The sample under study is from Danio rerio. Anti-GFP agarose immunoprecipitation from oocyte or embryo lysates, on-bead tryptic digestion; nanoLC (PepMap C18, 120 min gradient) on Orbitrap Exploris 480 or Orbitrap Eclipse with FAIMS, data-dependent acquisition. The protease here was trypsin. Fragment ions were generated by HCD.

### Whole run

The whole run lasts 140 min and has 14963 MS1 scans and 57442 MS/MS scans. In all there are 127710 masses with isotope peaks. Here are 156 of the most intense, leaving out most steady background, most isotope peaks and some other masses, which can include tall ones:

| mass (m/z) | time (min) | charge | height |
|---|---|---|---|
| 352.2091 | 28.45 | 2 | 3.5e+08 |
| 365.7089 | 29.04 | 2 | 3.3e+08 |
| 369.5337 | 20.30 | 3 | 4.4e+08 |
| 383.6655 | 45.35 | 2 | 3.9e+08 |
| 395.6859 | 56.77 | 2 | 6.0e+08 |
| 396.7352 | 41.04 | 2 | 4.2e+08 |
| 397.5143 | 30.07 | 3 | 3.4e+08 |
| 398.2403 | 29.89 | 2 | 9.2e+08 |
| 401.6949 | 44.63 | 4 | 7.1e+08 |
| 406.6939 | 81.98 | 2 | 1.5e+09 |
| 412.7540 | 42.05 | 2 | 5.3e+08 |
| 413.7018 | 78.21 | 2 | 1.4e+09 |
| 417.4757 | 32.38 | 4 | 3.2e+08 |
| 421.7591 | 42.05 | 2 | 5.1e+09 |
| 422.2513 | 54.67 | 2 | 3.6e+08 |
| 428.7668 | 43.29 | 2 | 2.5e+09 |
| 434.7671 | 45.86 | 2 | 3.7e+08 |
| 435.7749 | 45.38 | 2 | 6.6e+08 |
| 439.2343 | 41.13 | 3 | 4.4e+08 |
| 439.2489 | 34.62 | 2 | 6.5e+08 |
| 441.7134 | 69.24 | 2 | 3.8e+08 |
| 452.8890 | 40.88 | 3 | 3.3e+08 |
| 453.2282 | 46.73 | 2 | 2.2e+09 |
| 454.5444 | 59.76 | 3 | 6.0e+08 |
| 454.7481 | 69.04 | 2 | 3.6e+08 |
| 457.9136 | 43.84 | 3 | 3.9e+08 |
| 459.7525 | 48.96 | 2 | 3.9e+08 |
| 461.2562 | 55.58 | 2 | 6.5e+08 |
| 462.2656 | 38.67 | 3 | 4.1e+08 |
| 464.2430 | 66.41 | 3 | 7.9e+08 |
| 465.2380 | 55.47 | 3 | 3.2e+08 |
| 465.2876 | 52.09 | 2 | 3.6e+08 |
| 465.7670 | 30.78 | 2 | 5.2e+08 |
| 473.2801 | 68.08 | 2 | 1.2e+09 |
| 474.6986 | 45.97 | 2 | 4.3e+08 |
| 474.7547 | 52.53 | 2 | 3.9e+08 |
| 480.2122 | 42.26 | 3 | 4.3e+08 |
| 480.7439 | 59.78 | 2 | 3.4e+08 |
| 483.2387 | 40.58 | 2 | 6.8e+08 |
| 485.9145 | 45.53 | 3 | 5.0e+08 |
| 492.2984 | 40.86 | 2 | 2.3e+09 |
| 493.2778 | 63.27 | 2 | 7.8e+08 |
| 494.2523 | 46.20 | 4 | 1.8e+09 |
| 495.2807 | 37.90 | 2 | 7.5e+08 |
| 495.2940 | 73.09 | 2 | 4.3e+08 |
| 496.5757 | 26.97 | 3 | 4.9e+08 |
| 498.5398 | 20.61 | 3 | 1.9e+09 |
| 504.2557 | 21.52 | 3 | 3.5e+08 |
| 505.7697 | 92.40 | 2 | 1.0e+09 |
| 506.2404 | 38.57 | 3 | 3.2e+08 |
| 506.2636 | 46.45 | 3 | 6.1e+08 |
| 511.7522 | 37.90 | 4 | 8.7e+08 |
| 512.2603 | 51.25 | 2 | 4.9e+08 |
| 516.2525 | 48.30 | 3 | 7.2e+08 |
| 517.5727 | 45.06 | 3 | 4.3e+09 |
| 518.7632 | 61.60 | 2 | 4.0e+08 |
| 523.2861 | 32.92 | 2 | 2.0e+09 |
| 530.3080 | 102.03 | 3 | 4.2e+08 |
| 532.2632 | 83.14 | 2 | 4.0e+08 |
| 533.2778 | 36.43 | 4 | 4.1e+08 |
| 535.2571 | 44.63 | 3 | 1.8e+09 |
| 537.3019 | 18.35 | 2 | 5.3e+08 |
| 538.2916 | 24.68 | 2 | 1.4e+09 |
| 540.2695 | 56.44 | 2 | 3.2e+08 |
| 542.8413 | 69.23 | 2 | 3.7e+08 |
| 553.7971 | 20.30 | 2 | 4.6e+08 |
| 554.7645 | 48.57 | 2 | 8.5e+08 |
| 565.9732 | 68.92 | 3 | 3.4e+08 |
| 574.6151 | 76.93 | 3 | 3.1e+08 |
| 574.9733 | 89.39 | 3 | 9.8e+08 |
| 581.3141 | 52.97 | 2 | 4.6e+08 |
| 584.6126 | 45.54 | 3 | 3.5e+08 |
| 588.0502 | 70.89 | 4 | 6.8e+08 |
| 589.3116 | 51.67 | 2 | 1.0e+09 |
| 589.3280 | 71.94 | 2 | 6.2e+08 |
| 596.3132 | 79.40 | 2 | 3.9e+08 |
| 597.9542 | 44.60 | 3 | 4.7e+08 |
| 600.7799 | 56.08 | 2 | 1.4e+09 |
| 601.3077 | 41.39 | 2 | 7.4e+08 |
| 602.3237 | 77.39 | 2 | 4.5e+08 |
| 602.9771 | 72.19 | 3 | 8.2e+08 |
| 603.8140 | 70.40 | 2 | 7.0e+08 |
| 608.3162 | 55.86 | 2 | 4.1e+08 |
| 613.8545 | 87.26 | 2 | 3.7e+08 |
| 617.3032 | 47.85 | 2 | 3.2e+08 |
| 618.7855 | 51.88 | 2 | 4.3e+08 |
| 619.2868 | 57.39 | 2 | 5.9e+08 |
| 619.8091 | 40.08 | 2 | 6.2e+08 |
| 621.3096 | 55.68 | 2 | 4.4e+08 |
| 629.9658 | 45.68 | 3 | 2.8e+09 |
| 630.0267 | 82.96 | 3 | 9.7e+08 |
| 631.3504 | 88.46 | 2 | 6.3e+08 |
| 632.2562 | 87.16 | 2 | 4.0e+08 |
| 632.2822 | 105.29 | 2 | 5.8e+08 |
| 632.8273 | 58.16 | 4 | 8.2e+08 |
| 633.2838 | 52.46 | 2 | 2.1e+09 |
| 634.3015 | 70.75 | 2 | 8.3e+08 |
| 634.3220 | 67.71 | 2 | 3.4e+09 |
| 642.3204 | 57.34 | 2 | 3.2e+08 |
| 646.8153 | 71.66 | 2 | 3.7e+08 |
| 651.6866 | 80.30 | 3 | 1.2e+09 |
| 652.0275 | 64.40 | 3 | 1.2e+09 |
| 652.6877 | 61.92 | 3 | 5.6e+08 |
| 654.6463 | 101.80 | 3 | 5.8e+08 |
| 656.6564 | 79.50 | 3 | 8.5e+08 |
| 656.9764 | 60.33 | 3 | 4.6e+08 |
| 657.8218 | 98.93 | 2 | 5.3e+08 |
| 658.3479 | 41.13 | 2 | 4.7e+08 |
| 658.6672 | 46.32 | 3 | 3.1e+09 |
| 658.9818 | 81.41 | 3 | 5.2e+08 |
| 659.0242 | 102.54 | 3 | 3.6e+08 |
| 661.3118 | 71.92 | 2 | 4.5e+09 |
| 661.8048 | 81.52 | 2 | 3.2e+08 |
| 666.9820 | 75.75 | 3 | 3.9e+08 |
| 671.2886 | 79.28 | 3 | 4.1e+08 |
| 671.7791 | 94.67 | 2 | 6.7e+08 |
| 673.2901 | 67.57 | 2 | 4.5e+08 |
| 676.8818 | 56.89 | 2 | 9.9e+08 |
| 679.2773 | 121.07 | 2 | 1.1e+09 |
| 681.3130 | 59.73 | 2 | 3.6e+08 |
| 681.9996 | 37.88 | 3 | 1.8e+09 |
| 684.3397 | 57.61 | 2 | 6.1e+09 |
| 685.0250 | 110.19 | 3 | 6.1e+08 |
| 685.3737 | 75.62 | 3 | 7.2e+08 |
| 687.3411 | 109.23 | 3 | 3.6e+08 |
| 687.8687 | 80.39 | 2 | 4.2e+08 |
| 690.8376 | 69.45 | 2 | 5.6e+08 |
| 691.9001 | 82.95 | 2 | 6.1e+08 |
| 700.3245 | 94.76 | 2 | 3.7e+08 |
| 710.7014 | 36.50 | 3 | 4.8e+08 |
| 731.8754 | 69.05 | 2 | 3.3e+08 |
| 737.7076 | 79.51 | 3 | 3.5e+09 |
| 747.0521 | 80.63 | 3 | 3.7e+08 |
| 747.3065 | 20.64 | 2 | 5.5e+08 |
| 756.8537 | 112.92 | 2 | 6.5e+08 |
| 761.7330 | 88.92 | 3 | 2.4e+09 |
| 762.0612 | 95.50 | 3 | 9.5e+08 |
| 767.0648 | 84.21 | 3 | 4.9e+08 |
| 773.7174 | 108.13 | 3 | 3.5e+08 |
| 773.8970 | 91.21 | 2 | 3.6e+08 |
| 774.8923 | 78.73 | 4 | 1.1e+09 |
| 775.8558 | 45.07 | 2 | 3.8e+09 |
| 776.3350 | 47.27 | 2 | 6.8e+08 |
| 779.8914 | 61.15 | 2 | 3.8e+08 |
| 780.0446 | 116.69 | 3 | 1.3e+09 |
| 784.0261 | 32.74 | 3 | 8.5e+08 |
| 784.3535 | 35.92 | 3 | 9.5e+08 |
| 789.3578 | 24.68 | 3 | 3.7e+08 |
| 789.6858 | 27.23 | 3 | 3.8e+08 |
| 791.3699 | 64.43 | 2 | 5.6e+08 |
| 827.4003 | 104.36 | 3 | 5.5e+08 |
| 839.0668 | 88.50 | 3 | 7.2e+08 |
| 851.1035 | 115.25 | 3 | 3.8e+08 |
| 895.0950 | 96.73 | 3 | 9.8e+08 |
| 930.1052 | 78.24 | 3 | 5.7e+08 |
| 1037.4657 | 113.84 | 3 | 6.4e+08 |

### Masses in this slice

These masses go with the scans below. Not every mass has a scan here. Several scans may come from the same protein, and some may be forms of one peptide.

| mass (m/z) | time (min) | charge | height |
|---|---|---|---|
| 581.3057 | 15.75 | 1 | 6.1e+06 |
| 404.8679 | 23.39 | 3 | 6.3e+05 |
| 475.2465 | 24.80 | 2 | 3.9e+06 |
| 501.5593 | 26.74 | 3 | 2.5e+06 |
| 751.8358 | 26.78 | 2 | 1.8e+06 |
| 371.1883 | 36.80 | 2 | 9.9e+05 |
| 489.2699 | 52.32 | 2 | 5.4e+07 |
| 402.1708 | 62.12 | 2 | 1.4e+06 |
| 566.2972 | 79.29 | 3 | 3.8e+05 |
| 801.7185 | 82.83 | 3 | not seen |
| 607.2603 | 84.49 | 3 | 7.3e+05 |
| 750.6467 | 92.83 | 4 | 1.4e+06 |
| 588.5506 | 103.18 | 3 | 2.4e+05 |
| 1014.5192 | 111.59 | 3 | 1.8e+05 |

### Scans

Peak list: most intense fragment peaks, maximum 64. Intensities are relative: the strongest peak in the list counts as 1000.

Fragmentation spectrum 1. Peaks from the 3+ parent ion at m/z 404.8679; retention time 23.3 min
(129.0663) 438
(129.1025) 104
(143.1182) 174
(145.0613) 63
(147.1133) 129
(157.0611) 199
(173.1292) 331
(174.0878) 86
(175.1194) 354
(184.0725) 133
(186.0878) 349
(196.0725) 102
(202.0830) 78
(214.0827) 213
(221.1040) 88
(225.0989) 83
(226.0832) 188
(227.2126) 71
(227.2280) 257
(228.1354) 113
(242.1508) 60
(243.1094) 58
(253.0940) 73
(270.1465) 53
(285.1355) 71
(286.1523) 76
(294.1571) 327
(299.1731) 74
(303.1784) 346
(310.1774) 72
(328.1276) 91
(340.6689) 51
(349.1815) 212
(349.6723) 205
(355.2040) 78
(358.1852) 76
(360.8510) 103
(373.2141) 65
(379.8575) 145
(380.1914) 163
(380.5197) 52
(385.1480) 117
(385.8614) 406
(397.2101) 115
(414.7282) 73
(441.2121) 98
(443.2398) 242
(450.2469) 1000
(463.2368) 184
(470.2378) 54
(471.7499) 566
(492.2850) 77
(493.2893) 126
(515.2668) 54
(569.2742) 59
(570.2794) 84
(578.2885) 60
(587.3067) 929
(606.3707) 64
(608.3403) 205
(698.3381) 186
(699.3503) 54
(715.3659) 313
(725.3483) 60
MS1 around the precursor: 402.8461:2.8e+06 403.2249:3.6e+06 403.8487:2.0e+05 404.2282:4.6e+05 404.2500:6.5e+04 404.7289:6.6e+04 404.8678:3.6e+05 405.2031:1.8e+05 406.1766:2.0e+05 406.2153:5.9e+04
Leading candidate: GGS(-18.01)SGGLQHFQR (0.60); or GGSS(-18.01)GGLQHFQR (0.30)
Interpreted peaks, taking the likeliest candidate:
internal S(-18.01)S-CO 129.07
internal SG 145.06
internal S(-18.01)S 157.06
y1 175.12
b3 184.07
internal GS(-18.01)S-H2O 196.07
internal SGG 202.08
internal GS(-18.01)S 214.08
internal GGL 228.14
internal LQ 242.15
b4-H2O 253.09
internal HF 285.14
y2-NH3 286.15
y4++ 294.16
internal GLQ 299.17
y2 303.18
b5 328.13
y5-NH3++ 349.67
y5++ 358.19
b6 385.15
y11+++ 385.86
y6++ 414.73
y7++ 443.24
y3 450.25
y8-NH3++ 463.24
y8++ 471.75
y9++ 515.27
y4-NH3 570.28
y11++ 578.29
y4 587.31
y5-NH3 698.34
y5 715.37

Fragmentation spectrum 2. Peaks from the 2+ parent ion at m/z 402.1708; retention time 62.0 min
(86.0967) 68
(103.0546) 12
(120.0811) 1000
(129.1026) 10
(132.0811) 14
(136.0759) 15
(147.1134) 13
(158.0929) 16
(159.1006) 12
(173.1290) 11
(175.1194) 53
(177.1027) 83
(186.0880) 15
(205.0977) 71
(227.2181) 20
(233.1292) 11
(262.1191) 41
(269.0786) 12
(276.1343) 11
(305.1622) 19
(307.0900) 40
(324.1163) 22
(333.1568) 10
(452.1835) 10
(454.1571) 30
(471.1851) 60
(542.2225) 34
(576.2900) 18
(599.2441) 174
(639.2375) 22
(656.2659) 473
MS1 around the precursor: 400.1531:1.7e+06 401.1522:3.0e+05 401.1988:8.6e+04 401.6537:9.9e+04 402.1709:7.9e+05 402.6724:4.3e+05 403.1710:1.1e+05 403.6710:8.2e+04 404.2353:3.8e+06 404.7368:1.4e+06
Leading candidate: FGGAFC[+45.9877]R (0.90)
Interpreted peaks:
immonium F 120.08
y1-NH3 158.09
y1 175.12
a2 177.10
internal GGA 186.09
b2 205.10
b3 262.12
internal GAF 276.13
a4 305.16
y2-NH3 307.09
y2 324.12
b4 333.16
y3-NH3 454.16
y3 471.19
y4 542.22
y5 599.24
y6-NH3 639.24
y6 656.27

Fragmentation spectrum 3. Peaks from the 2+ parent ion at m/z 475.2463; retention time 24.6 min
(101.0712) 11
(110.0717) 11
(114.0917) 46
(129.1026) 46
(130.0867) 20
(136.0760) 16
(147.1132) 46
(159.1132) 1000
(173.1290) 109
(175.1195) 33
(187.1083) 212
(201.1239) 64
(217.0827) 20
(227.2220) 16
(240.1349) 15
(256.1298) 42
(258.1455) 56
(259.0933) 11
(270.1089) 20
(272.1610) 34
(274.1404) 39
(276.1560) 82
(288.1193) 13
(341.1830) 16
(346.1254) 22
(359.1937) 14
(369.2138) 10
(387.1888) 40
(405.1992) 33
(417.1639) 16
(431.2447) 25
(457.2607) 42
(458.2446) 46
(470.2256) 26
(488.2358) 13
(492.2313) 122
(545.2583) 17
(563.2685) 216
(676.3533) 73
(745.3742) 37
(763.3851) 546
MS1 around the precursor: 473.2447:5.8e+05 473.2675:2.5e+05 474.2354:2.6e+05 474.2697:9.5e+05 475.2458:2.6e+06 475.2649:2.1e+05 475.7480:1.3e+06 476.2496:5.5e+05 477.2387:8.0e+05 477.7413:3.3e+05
Leading candidate: SVSLASEEK (0.99)
Interpreted peaks:
y1-H2O 129.10
y1-NH3 130.09
y1 147.11
a2 159.11
internal SL-CO 173.13
b2 187.11
internal SL 201.12
internal SE 217.08
b3-H2O 256.13
y2-H2O 258.15
internal EE 259.09
internal ASE-H2O 270.11
internal SLA 272.16
b3 274.14
y2 276.16
internal ASE 288.12
internal SEE 346.13
internal SLAS 359.19
b4-H2O 369.21
y3-H2O 387.19
y3 405.20
internal ASEE 417.16
y4 492.23
y5-H2O 545.26
y5 563.27
y6 676.35
y7-H2O 745.37
y7 763.39

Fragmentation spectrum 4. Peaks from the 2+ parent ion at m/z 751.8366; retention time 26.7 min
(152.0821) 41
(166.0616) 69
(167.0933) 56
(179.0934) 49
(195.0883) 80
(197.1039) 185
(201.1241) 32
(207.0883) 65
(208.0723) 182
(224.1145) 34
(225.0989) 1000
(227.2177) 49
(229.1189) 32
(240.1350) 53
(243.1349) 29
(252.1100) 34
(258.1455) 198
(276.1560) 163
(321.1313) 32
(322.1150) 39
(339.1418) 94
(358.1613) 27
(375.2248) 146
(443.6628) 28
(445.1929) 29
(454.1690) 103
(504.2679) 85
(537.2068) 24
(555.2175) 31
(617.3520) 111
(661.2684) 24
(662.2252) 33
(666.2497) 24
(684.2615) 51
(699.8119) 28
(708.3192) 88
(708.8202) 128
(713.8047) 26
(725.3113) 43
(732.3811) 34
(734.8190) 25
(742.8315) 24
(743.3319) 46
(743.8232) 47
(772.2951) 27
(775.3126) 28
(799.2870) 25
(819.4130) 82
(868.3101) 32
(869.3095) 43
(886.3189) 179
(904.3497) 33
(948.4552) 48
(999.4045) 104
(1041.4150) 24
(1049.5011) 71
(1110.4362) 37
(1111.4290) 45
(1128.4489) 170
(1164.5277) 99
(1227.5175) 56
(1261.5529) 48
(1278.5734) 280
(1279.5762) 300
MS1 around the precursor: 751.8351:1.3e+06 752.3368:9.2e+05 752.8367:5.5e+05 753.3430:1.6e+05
Leading candidate: SHNDTESDLEVEK (0.99)
Interpreted peaks:
a2 197.10
internal DL-CO 201.12
b2-H2O 207.09
internal HN-CO 224.11
b2 225.10
internal DL 229.12
internal LE 243.13
internal HN 252.11
y2-H2O 258.15
y2 276.16
b3-H2O 321.13
b3-NH3 322.12
b3 339.14
internal DLE 358.16
y3 375.22
b8++ 443.66
internal ESDL 445.19
b4 454.17
y4 504.27
b5-H2O 537.21
b5 555.22
y5 617.35
b6-H2O 666.25
b6 684.26
y12-NH3++ 699.81
y12++ 708.32
y12++ 13C 708.82
y6 732.38
parent-H2O++ 742.83
y7 819.41
b8-H2O 868.31
b8 886.32
y8 948.46
b9 999.40
y9 1049.50
b10-H2O 1110.44
b10-NH3 1111.43
b10 1128.45
y10 1164.53
b11 1227.52
y11-NH3 1261.55
y11 1278.57
y11 13C 1279.58

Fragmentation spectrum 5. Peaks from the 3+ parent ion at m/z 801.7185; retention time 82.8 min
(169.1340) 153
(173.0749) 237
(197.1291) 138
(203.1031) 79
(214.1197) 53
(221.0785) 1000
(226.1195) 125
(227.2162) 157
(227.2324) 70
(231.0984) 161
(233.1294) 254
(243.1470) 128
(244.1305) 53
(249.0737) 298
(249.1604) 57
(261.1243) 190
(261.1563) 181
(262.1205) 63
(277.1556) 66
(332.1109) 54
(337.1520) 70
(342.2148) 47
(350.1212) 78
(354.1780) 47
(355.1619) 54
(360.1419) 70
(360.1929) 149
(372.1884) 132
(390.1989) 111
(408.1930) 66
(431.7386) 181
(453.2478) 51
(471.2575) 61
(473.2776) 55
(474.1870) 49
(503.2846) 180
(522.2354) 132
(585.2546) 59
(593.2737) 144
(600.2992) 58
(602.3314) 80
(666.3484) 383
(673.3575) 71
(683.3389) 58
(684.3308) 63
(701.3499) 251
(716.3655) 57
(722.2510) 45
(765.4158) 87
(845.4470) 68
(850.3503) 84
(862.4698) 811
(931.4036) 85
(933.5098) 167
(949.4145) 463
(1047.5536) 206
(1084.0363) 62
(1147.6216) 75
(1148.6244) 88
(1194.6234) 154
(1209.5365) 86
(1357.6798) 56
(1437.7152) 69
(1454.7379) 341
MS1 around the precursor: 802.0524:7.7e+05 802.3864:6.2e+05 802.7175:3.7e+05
Leading candidate: C[+45.9877]VTEENKVPYFNAPVYLENK (0.90)
Interpreted peaks:
internal VP-CO 169.13
internal VP 197.13
internal TE-CO 203.10
a2 221.08
internal TE 231.10
internal PY-CO 233.13
y2-H2O 243.15
y2-NH3 244.13
b2 249.07
internal YL-CO 249.16
internal PY 261.12
y2 261.16
internal FN 262.12
internal YL 277.16
b3-H2O 332.11
internal NKV 342.21
b3 350.12
internal TEE 360.14
internal VPY 360.19
y3-H2O 372.19
y3 390.20
internal PYF 408.19
y7++ 431.74
internal ENKV 471.26
internal PVYL 473.28
internal TEEN 474.19
y4 503.28
internal PYFN 522.24
internal PYFNA 593.27
y5 666.35
internal PVYLEN 716.37
b6 722.25
y6 765.42
y7-NH3 845.45
b7 850.35
y7 862.47
b8-H2O 931.40
y8 933.51
b8 949.41
y9 1047.55
y10 1194.62
b10 1209.54
y11 1357.68
y12-NH3 1437.72
y12 1454.74

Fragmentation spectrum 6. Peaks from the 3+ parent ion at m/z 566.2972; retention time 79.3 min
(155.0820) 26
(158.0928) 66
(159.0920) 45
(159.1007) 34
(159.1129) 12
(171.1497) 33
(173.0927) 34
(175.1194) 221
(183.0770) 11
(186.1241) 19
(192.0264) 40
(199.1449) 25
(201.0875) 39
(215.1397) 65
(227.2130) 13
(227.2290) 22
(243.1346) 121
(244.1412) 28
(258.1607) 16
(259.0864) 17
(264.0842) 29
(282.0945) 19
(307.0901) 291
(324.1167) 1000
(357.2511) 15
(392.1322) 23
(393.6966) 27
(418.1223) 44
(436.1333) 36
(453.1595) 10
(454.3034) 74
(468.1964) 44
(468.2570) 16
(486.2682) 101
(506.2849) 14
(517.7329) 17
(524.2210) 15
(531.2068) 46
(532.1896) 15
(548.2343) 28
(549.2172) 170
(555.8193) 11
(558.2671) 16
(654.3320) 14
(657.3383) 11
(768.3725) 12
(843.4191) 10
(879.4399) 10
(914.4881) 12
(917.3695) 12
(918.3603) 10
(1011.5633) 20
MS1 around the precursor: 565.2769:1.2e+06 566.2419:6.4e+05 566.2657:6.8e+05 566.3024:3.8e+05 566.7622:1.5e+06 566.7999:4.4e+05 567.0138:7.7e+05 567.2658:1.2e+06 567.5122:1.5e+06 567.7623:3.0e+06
Leading candidate: EAAEWVSSHFVPPIK (0.90)
Interpreted peaks:
immonium W 159.09
a2 173.09
b2-H2O 183.08
b2 201.09
y3 357.25
y4 454.30
y9++ 506.28
y10++ 555.82
y9 1011.56

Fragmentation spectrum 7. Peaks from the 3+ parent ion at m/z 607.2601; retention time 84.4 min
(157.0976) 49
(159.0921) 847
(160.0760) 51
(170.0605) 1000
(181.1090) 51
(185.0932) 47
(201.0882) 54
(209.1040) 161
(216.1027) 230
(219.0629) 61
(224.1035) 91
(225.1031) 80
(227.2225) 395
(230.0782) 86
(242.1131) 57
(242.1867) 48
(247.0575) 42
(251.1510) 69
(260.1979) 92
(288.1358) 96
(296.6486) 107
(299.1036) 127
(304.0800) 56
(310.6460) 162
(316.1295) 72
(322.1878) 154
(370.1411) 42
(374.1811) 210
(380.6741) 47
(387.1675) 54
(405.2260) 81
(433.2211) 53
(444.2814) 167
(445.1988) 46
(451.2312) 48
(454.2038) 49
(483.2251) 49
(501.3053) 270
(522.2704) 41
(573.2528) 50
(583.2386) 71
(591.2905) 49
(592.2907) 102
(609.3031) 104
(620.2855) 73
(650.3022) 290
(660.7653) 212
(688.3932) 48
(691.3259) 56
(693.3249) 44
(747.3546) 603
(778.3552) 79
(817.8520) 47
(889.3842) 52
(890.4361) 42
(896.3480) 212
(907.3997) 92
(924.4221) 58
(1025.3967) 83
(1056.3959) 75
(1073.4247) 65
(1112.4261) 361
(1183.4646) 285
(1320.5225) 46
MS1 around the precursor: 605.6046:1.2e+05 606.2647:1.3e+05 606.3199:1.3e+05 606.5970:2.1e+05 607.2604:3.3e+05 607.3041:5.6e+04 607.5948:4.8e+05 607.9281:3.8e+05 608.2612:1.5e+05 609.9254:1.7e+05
Leading candidate: WEALHASEC[+45.9877]PC[+45.9877]GPSLK (0.90)
Interpreted peaks:
internal PS-CO 157.10
immonium W 159.09
internal HA-CO 181.11
internal PS 185.09
internal EA 201.09
internal HA 209.10
internal C[+45.9877]P-CO 219.06
internal GPS-H2O 224.10
internal GPS 242.11
y2-H2O 242.19
internal C[+45.9877]P 247.06
internal LH 251.15
y2 260.20
a2 288.14
internal PC[+45.9877]G 304.08
b2 316.13
internal ALH 322.19
y7++ 374.18
b3 387.17
y4 444.28
internal EALH 451.23
y5 501.31
y6 650.30
y12++ 660.77
y7 747.35
y8 896.35
b8 924.42
y9 1025.40
b9 1073.42
y10 1112.43
y11 1183.46
y12 1320.52

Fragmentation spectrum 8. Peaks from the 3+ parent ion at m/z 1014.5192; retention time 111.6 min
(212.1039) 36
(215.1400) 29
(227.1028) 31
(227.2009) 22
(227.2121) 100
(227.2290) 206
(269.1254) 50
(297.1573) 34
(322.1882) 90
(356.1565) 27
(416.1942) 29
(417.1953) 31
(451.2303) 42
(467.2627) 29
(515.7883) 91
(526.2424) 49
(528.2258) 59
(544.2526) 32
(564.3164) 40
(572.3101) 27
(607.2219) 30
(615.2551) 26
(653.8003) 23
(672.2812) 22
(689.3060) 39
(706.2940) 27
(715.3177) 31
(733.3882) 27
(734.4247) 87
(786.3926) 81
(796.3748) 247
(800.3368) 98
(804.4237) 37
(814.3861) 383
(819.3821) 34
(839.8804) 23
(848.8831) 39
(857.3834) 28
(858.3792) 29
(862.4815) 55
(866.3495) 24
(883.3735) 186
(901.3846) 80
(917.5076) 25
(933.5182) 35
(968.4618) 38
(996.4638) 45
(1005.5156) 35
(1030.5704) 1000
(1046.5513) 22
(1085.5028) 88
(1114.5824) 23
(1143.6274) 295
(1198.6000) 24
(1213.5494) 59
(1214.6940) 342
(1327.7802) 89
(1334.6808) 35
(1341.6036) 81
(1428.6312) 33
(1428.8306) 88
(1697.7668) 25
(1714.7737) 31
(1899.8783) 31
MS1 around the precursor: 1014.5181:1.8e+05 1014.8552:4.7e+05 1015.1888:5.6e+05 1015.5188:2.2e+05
Leading candidate: GPGGFGAGGGVPGGGMQSGQTIALPAQGLIEFR (0.99)
Interpreted peaks:
b3 212.10
internal TI 215.14
b4 269.13
internal PAQ 297.16
y2 322.19
b5 416.19
y3 451.23
y8++ 467.26
y9++ 515.79
b7-H2O 526.24
internal PGGGMQ 528.23
b7 544.25
y4 564.32
b10 715.32
y6 734.42
a11 786.39
b11-H2O 796.37
b11 814.39
y7 862.48
y8 933.52
b13 968.46
y9 1030.57
y22++ 1114.58
b16 1213.55
y11 1214.69
y12 1327.78
b17 1341.60
b18 1428.63
y13 1428.83
b21 1714.77

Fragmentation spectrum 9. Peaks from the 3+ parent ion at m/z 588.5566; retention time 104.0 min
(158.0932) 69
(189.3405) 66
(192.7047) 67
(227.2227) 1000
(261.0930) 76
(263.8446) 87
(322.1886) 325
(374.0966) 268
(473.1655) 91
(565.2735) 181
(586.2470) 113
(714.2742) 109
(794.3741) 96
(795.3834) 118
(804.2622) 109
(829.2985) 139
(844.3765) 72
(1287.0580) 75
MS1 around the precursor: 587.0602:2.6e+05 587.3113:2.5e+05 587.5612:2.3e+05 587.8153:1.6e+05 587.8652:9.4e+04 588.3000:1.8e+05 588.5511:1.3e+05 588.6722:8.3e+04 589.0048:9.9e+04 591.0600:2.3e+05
Leading candidate: SC[+45.9877]HVLSC[+45.9877]IDC[+45.9877]GADFR (0.90)
Interpreted peaks:
y1-NH3 158.09
y2 322.19
b3 374.10
b4 473.17
y5 565.27
b5 586.25
y6 714.27
b7-H2O 804.26
y7 829.30

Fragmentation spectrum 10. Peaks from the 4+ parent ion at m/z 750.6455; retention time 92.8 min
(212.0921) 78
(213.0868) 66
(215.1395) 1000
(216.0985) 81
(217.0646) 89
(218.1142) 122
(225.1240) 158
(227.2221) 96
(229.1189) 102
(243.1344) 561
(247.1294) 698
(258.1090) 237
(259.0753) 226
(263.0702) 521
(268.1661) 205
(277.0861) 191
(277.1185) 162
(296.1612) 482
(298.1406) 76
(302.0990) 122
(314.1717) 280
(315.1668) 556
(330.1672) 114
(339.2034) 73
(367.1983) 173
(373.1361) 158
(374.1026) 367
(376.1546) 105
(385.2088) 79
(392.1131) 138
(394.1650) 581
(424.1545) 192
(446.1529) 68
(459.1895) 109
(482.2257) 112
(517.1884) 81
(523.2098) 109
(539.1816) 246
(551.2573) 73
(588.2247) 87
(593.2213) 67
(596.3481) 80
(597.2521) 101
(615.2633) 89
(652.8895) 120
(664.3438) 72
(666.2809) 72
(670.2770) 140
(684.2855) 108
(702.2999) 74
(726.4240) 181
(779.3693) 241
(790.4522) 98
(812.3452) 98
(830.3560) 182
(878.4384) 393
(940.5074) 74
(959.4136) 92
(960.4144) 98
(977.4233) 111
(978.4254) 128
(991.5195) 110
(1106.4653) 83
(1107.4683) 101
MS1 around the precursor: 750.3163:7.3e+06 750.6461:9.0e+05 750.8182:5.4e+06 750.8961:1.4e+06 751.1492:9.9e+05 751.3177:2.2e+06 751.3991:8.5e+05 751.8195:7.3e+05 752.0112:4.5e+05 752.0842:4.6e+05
Leading candidate: unidentified
Part of the spectrum fits: ELAADDSQFEM(+15.99)DI, charge 2, m/z 750.32; its peaks: b2 243.13, y2 247.13, b3 314.17, b4 385.21, y3 394.17, y4 523.21, b6 615.26, y5 670.28, b8 830.36, b9 977.42, b10 1106.47

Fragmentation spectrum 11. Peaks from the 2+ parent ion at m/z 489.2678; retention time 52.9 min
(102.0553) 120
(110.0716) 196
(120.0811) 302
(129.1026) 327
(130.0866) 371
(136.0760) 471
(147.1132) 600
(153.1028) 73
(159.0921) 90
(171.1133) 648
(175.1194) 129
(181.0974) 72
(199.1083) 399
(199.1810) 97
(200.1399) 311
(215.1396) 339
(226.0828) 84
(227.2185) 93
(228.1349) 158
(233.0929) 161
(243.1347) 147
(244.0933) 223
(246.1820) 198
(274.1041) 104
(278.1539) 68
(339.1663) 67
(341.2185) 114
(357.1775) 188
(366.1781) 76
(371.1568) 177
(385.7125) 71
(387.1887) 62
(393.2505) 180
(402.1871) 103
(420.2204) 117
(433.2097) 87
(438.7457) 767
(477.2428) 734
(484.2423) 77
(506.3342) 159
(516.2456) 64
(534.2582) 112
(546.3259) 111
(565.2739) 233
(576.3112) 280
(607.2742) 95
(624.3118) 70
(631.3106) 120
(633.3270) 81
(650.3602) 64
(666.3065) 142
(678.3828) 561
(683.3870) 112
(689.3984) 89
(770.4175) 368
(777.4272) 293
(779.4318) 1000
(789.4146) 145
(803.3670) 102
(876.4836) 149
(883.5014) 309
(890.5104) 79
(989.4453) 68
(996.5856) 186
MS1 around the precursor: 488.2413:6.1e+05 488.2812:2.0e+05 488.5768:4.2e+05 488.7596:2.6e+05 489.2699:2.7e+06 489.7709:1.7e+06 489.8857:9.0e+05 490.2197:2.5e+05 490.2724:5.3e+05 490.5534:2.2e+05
Leading candidate: TPTGDLFVK (0.99)
Interpreted peaks:
immonium F 120.08
y1-H2O 129.10
y1-NH3 130.09
y1 147.11
a2 171.11
b2-H2O 181.10
b2 199.11
y2 246.18
internal TGD 274.10
b4-H2O 339.17
b4 357.18
internal PTGD 371.16
internal TGDL 387.19
y3 393.25
internal GDLF 433.21
y8++ 438.75
internal PTGDL 484.24
y4 506.33
internal PTGDLF 631.31
y6 678.38
y7 779.43
y8 876.48
Likely interfering peptide: IENLLISHQGTIK, charge 3, m/z 489.29; its peaks: b2 243.13, y5 546.33, y6 683.39, y7 770.42, y8 883.50, y9 996.59

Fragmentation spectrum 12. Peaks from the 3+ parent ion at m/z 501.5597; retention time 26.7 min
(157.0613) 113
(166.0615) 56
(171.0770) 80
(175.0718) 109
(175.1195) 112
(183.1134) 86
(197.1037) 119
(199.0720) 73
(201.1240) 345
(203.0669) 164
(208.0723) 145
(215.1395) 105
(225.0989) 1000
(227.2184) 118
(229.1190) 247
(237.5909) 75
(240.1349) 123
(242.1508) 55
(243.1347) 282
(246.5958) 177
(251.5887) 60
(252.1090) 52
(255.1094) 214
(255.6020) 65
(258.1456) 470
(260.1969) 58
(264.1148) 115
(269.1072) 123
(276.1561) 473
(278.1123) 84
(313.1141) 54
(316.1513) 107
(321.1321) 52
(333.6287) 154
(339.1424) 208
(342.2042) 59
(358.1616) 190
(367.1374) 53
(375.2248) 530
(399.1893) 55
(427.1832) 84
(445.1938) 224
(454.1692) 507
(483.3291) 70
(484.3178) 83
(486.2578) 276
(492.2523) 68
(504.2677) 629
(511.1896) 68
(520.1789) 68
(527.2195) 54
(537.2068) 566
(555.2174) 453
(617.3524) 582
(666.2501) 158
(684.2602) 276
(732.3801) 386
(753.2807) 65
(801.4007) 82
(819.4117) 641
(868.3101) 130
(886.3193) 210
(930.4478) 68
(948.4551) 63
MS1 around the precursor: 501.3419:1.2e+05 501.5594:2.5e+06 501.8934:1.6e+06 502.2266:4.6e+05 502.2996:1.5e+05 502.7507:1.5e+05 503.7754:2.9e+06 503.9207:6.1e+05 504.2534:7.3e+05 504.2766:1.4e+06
Same neutral mass as scan 4, in a different charge state and at about the same time. Shared peaks include scan 4's b8, y2, y3, y4, y5, y6, y7 and y8.
Leading candidate: SHNDTESDLEVEK (0.99)
Interpreted peaks:
internal SD-CO 175.07
a2 197.10
internal DL-CO 201.12
internal SD 203.07
internal LE-CO 215.14
b2 225.10
internal DL 229.12
internal LE 243.13
internal HN 252.11
y2-H2O 258.15
b5-H2O++ 269.11
y2 276.16
b5++ 278.11
internal SDL 316.15
b3-H2O 321.13
b6-H2O++ 333.63
b3 339.14
internal LEV 342.20
internal DLE 358.16
internal HND 367.14
y3 375.22
internal ESDL 445.19
b4 454.17
y4-H2O 486.26
y4 504.27
a5 527.22
b5-H2O 537.21
b5 555.22
y5 617.35
b6-H2O 666.25
b6 684.26
y6 732.38
b7-H2O 753.28
y7-H2O 801.40
y7 819.41
b8-H2O 868.31
b8 886.32
y8-H2O 930.45
y8 948.46

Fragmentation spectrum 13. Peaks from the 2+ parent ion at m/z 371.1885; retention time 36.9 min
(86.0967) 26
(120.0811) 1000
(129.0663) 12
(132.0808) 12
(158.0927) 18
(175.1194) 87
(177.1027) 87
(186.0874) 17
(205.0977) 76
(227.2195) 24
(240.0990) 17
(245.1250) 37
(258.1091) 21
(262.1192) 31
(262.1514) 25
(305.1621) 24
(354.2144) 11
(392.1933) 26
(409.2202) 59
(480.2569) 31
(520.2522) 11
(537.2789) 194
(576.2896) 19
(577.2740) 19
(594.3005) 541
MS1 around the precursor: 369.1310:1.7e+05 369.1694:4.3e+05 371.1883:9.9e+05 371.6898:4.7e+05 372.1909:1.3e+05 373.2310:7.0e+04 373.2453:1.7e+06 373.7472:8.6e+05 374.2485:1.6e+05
Leading candidate: FGGAFSR (0.99)
Interpreted peaks:
immonium F 120.08
internal GA 129.07
y1-NH3 158.09
y1 175.12
a2 177.10
internal GGA 186.09
b2 205.10
y2-NH3 245.13
b3 262.12
y2 262.15
y3-NH3 392.19
y3 409.22
y4 480.26
y5-NH3 520.25
y5 537.28
y6-H2O 576.29
y6-NH3 577.27
y6 594.30

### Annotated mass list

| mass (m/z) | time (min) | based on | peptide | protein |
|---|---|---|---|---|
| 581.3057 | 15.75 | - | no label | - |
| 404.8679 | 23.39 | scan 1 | GGS(-18.01)SGGLQHFQR (site uncertain) | purb |
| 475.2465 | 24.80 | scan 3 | SVSLASEEK | org |
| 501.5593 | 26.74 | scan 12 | SHNDTESDLEVEK | org |
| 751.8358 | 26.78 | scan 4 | SHNDTESDLEVEK | org |
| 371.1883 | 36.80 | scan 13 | FGGAFSR | purb |
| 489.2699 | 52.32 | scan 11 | TPTGDLFVK | pold1 |
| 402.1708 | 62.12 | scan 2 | FGGAFC[+45.9877]R | a variant or close relative of purb |
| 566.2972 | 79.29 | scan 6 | EAAEWVSSHFVPPIK | pold1 |
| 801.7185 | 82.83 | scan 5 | C[+45.9877]VTEENKVPYFNAPVYLENK | gar1 |
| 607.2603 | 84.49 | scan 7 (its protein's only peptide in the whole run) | WEALHASEC[+45.9877]PC[+45.9877]GPSLK | hccsb (rests on one peptide) |
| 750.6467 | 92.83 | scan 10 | no label | - |
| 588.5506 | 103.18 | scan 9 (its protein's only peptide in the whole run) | SC[+45.9877]HVLSC[+45.9877]IDC[+45.9877]GADFR | lyar (rests on one peptide) |
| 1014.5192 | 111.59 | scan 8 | GPGGFGAGGGVPGGGMQSGQTIALPAQGLIEFR | a variant or close relative of purb |

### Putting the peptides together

- Scans 1, 2, 8 and 13: 4 peptides of Transcriptional regulator protein Pur-beta (purb, Q6PHK6) or of its close relatives.
- Scans 3, 4 and 12: 2 peptides of Oogenesis-related (org, A4UU77). These scans cover residues 64-72 and 186-198 of its 215 residues.
- Scans 6 and 11: 2 peptides of DNA polymerase (pold1, Q2KNE0). These scans cover residues 644-652 and 781-795 of its 1105 residues.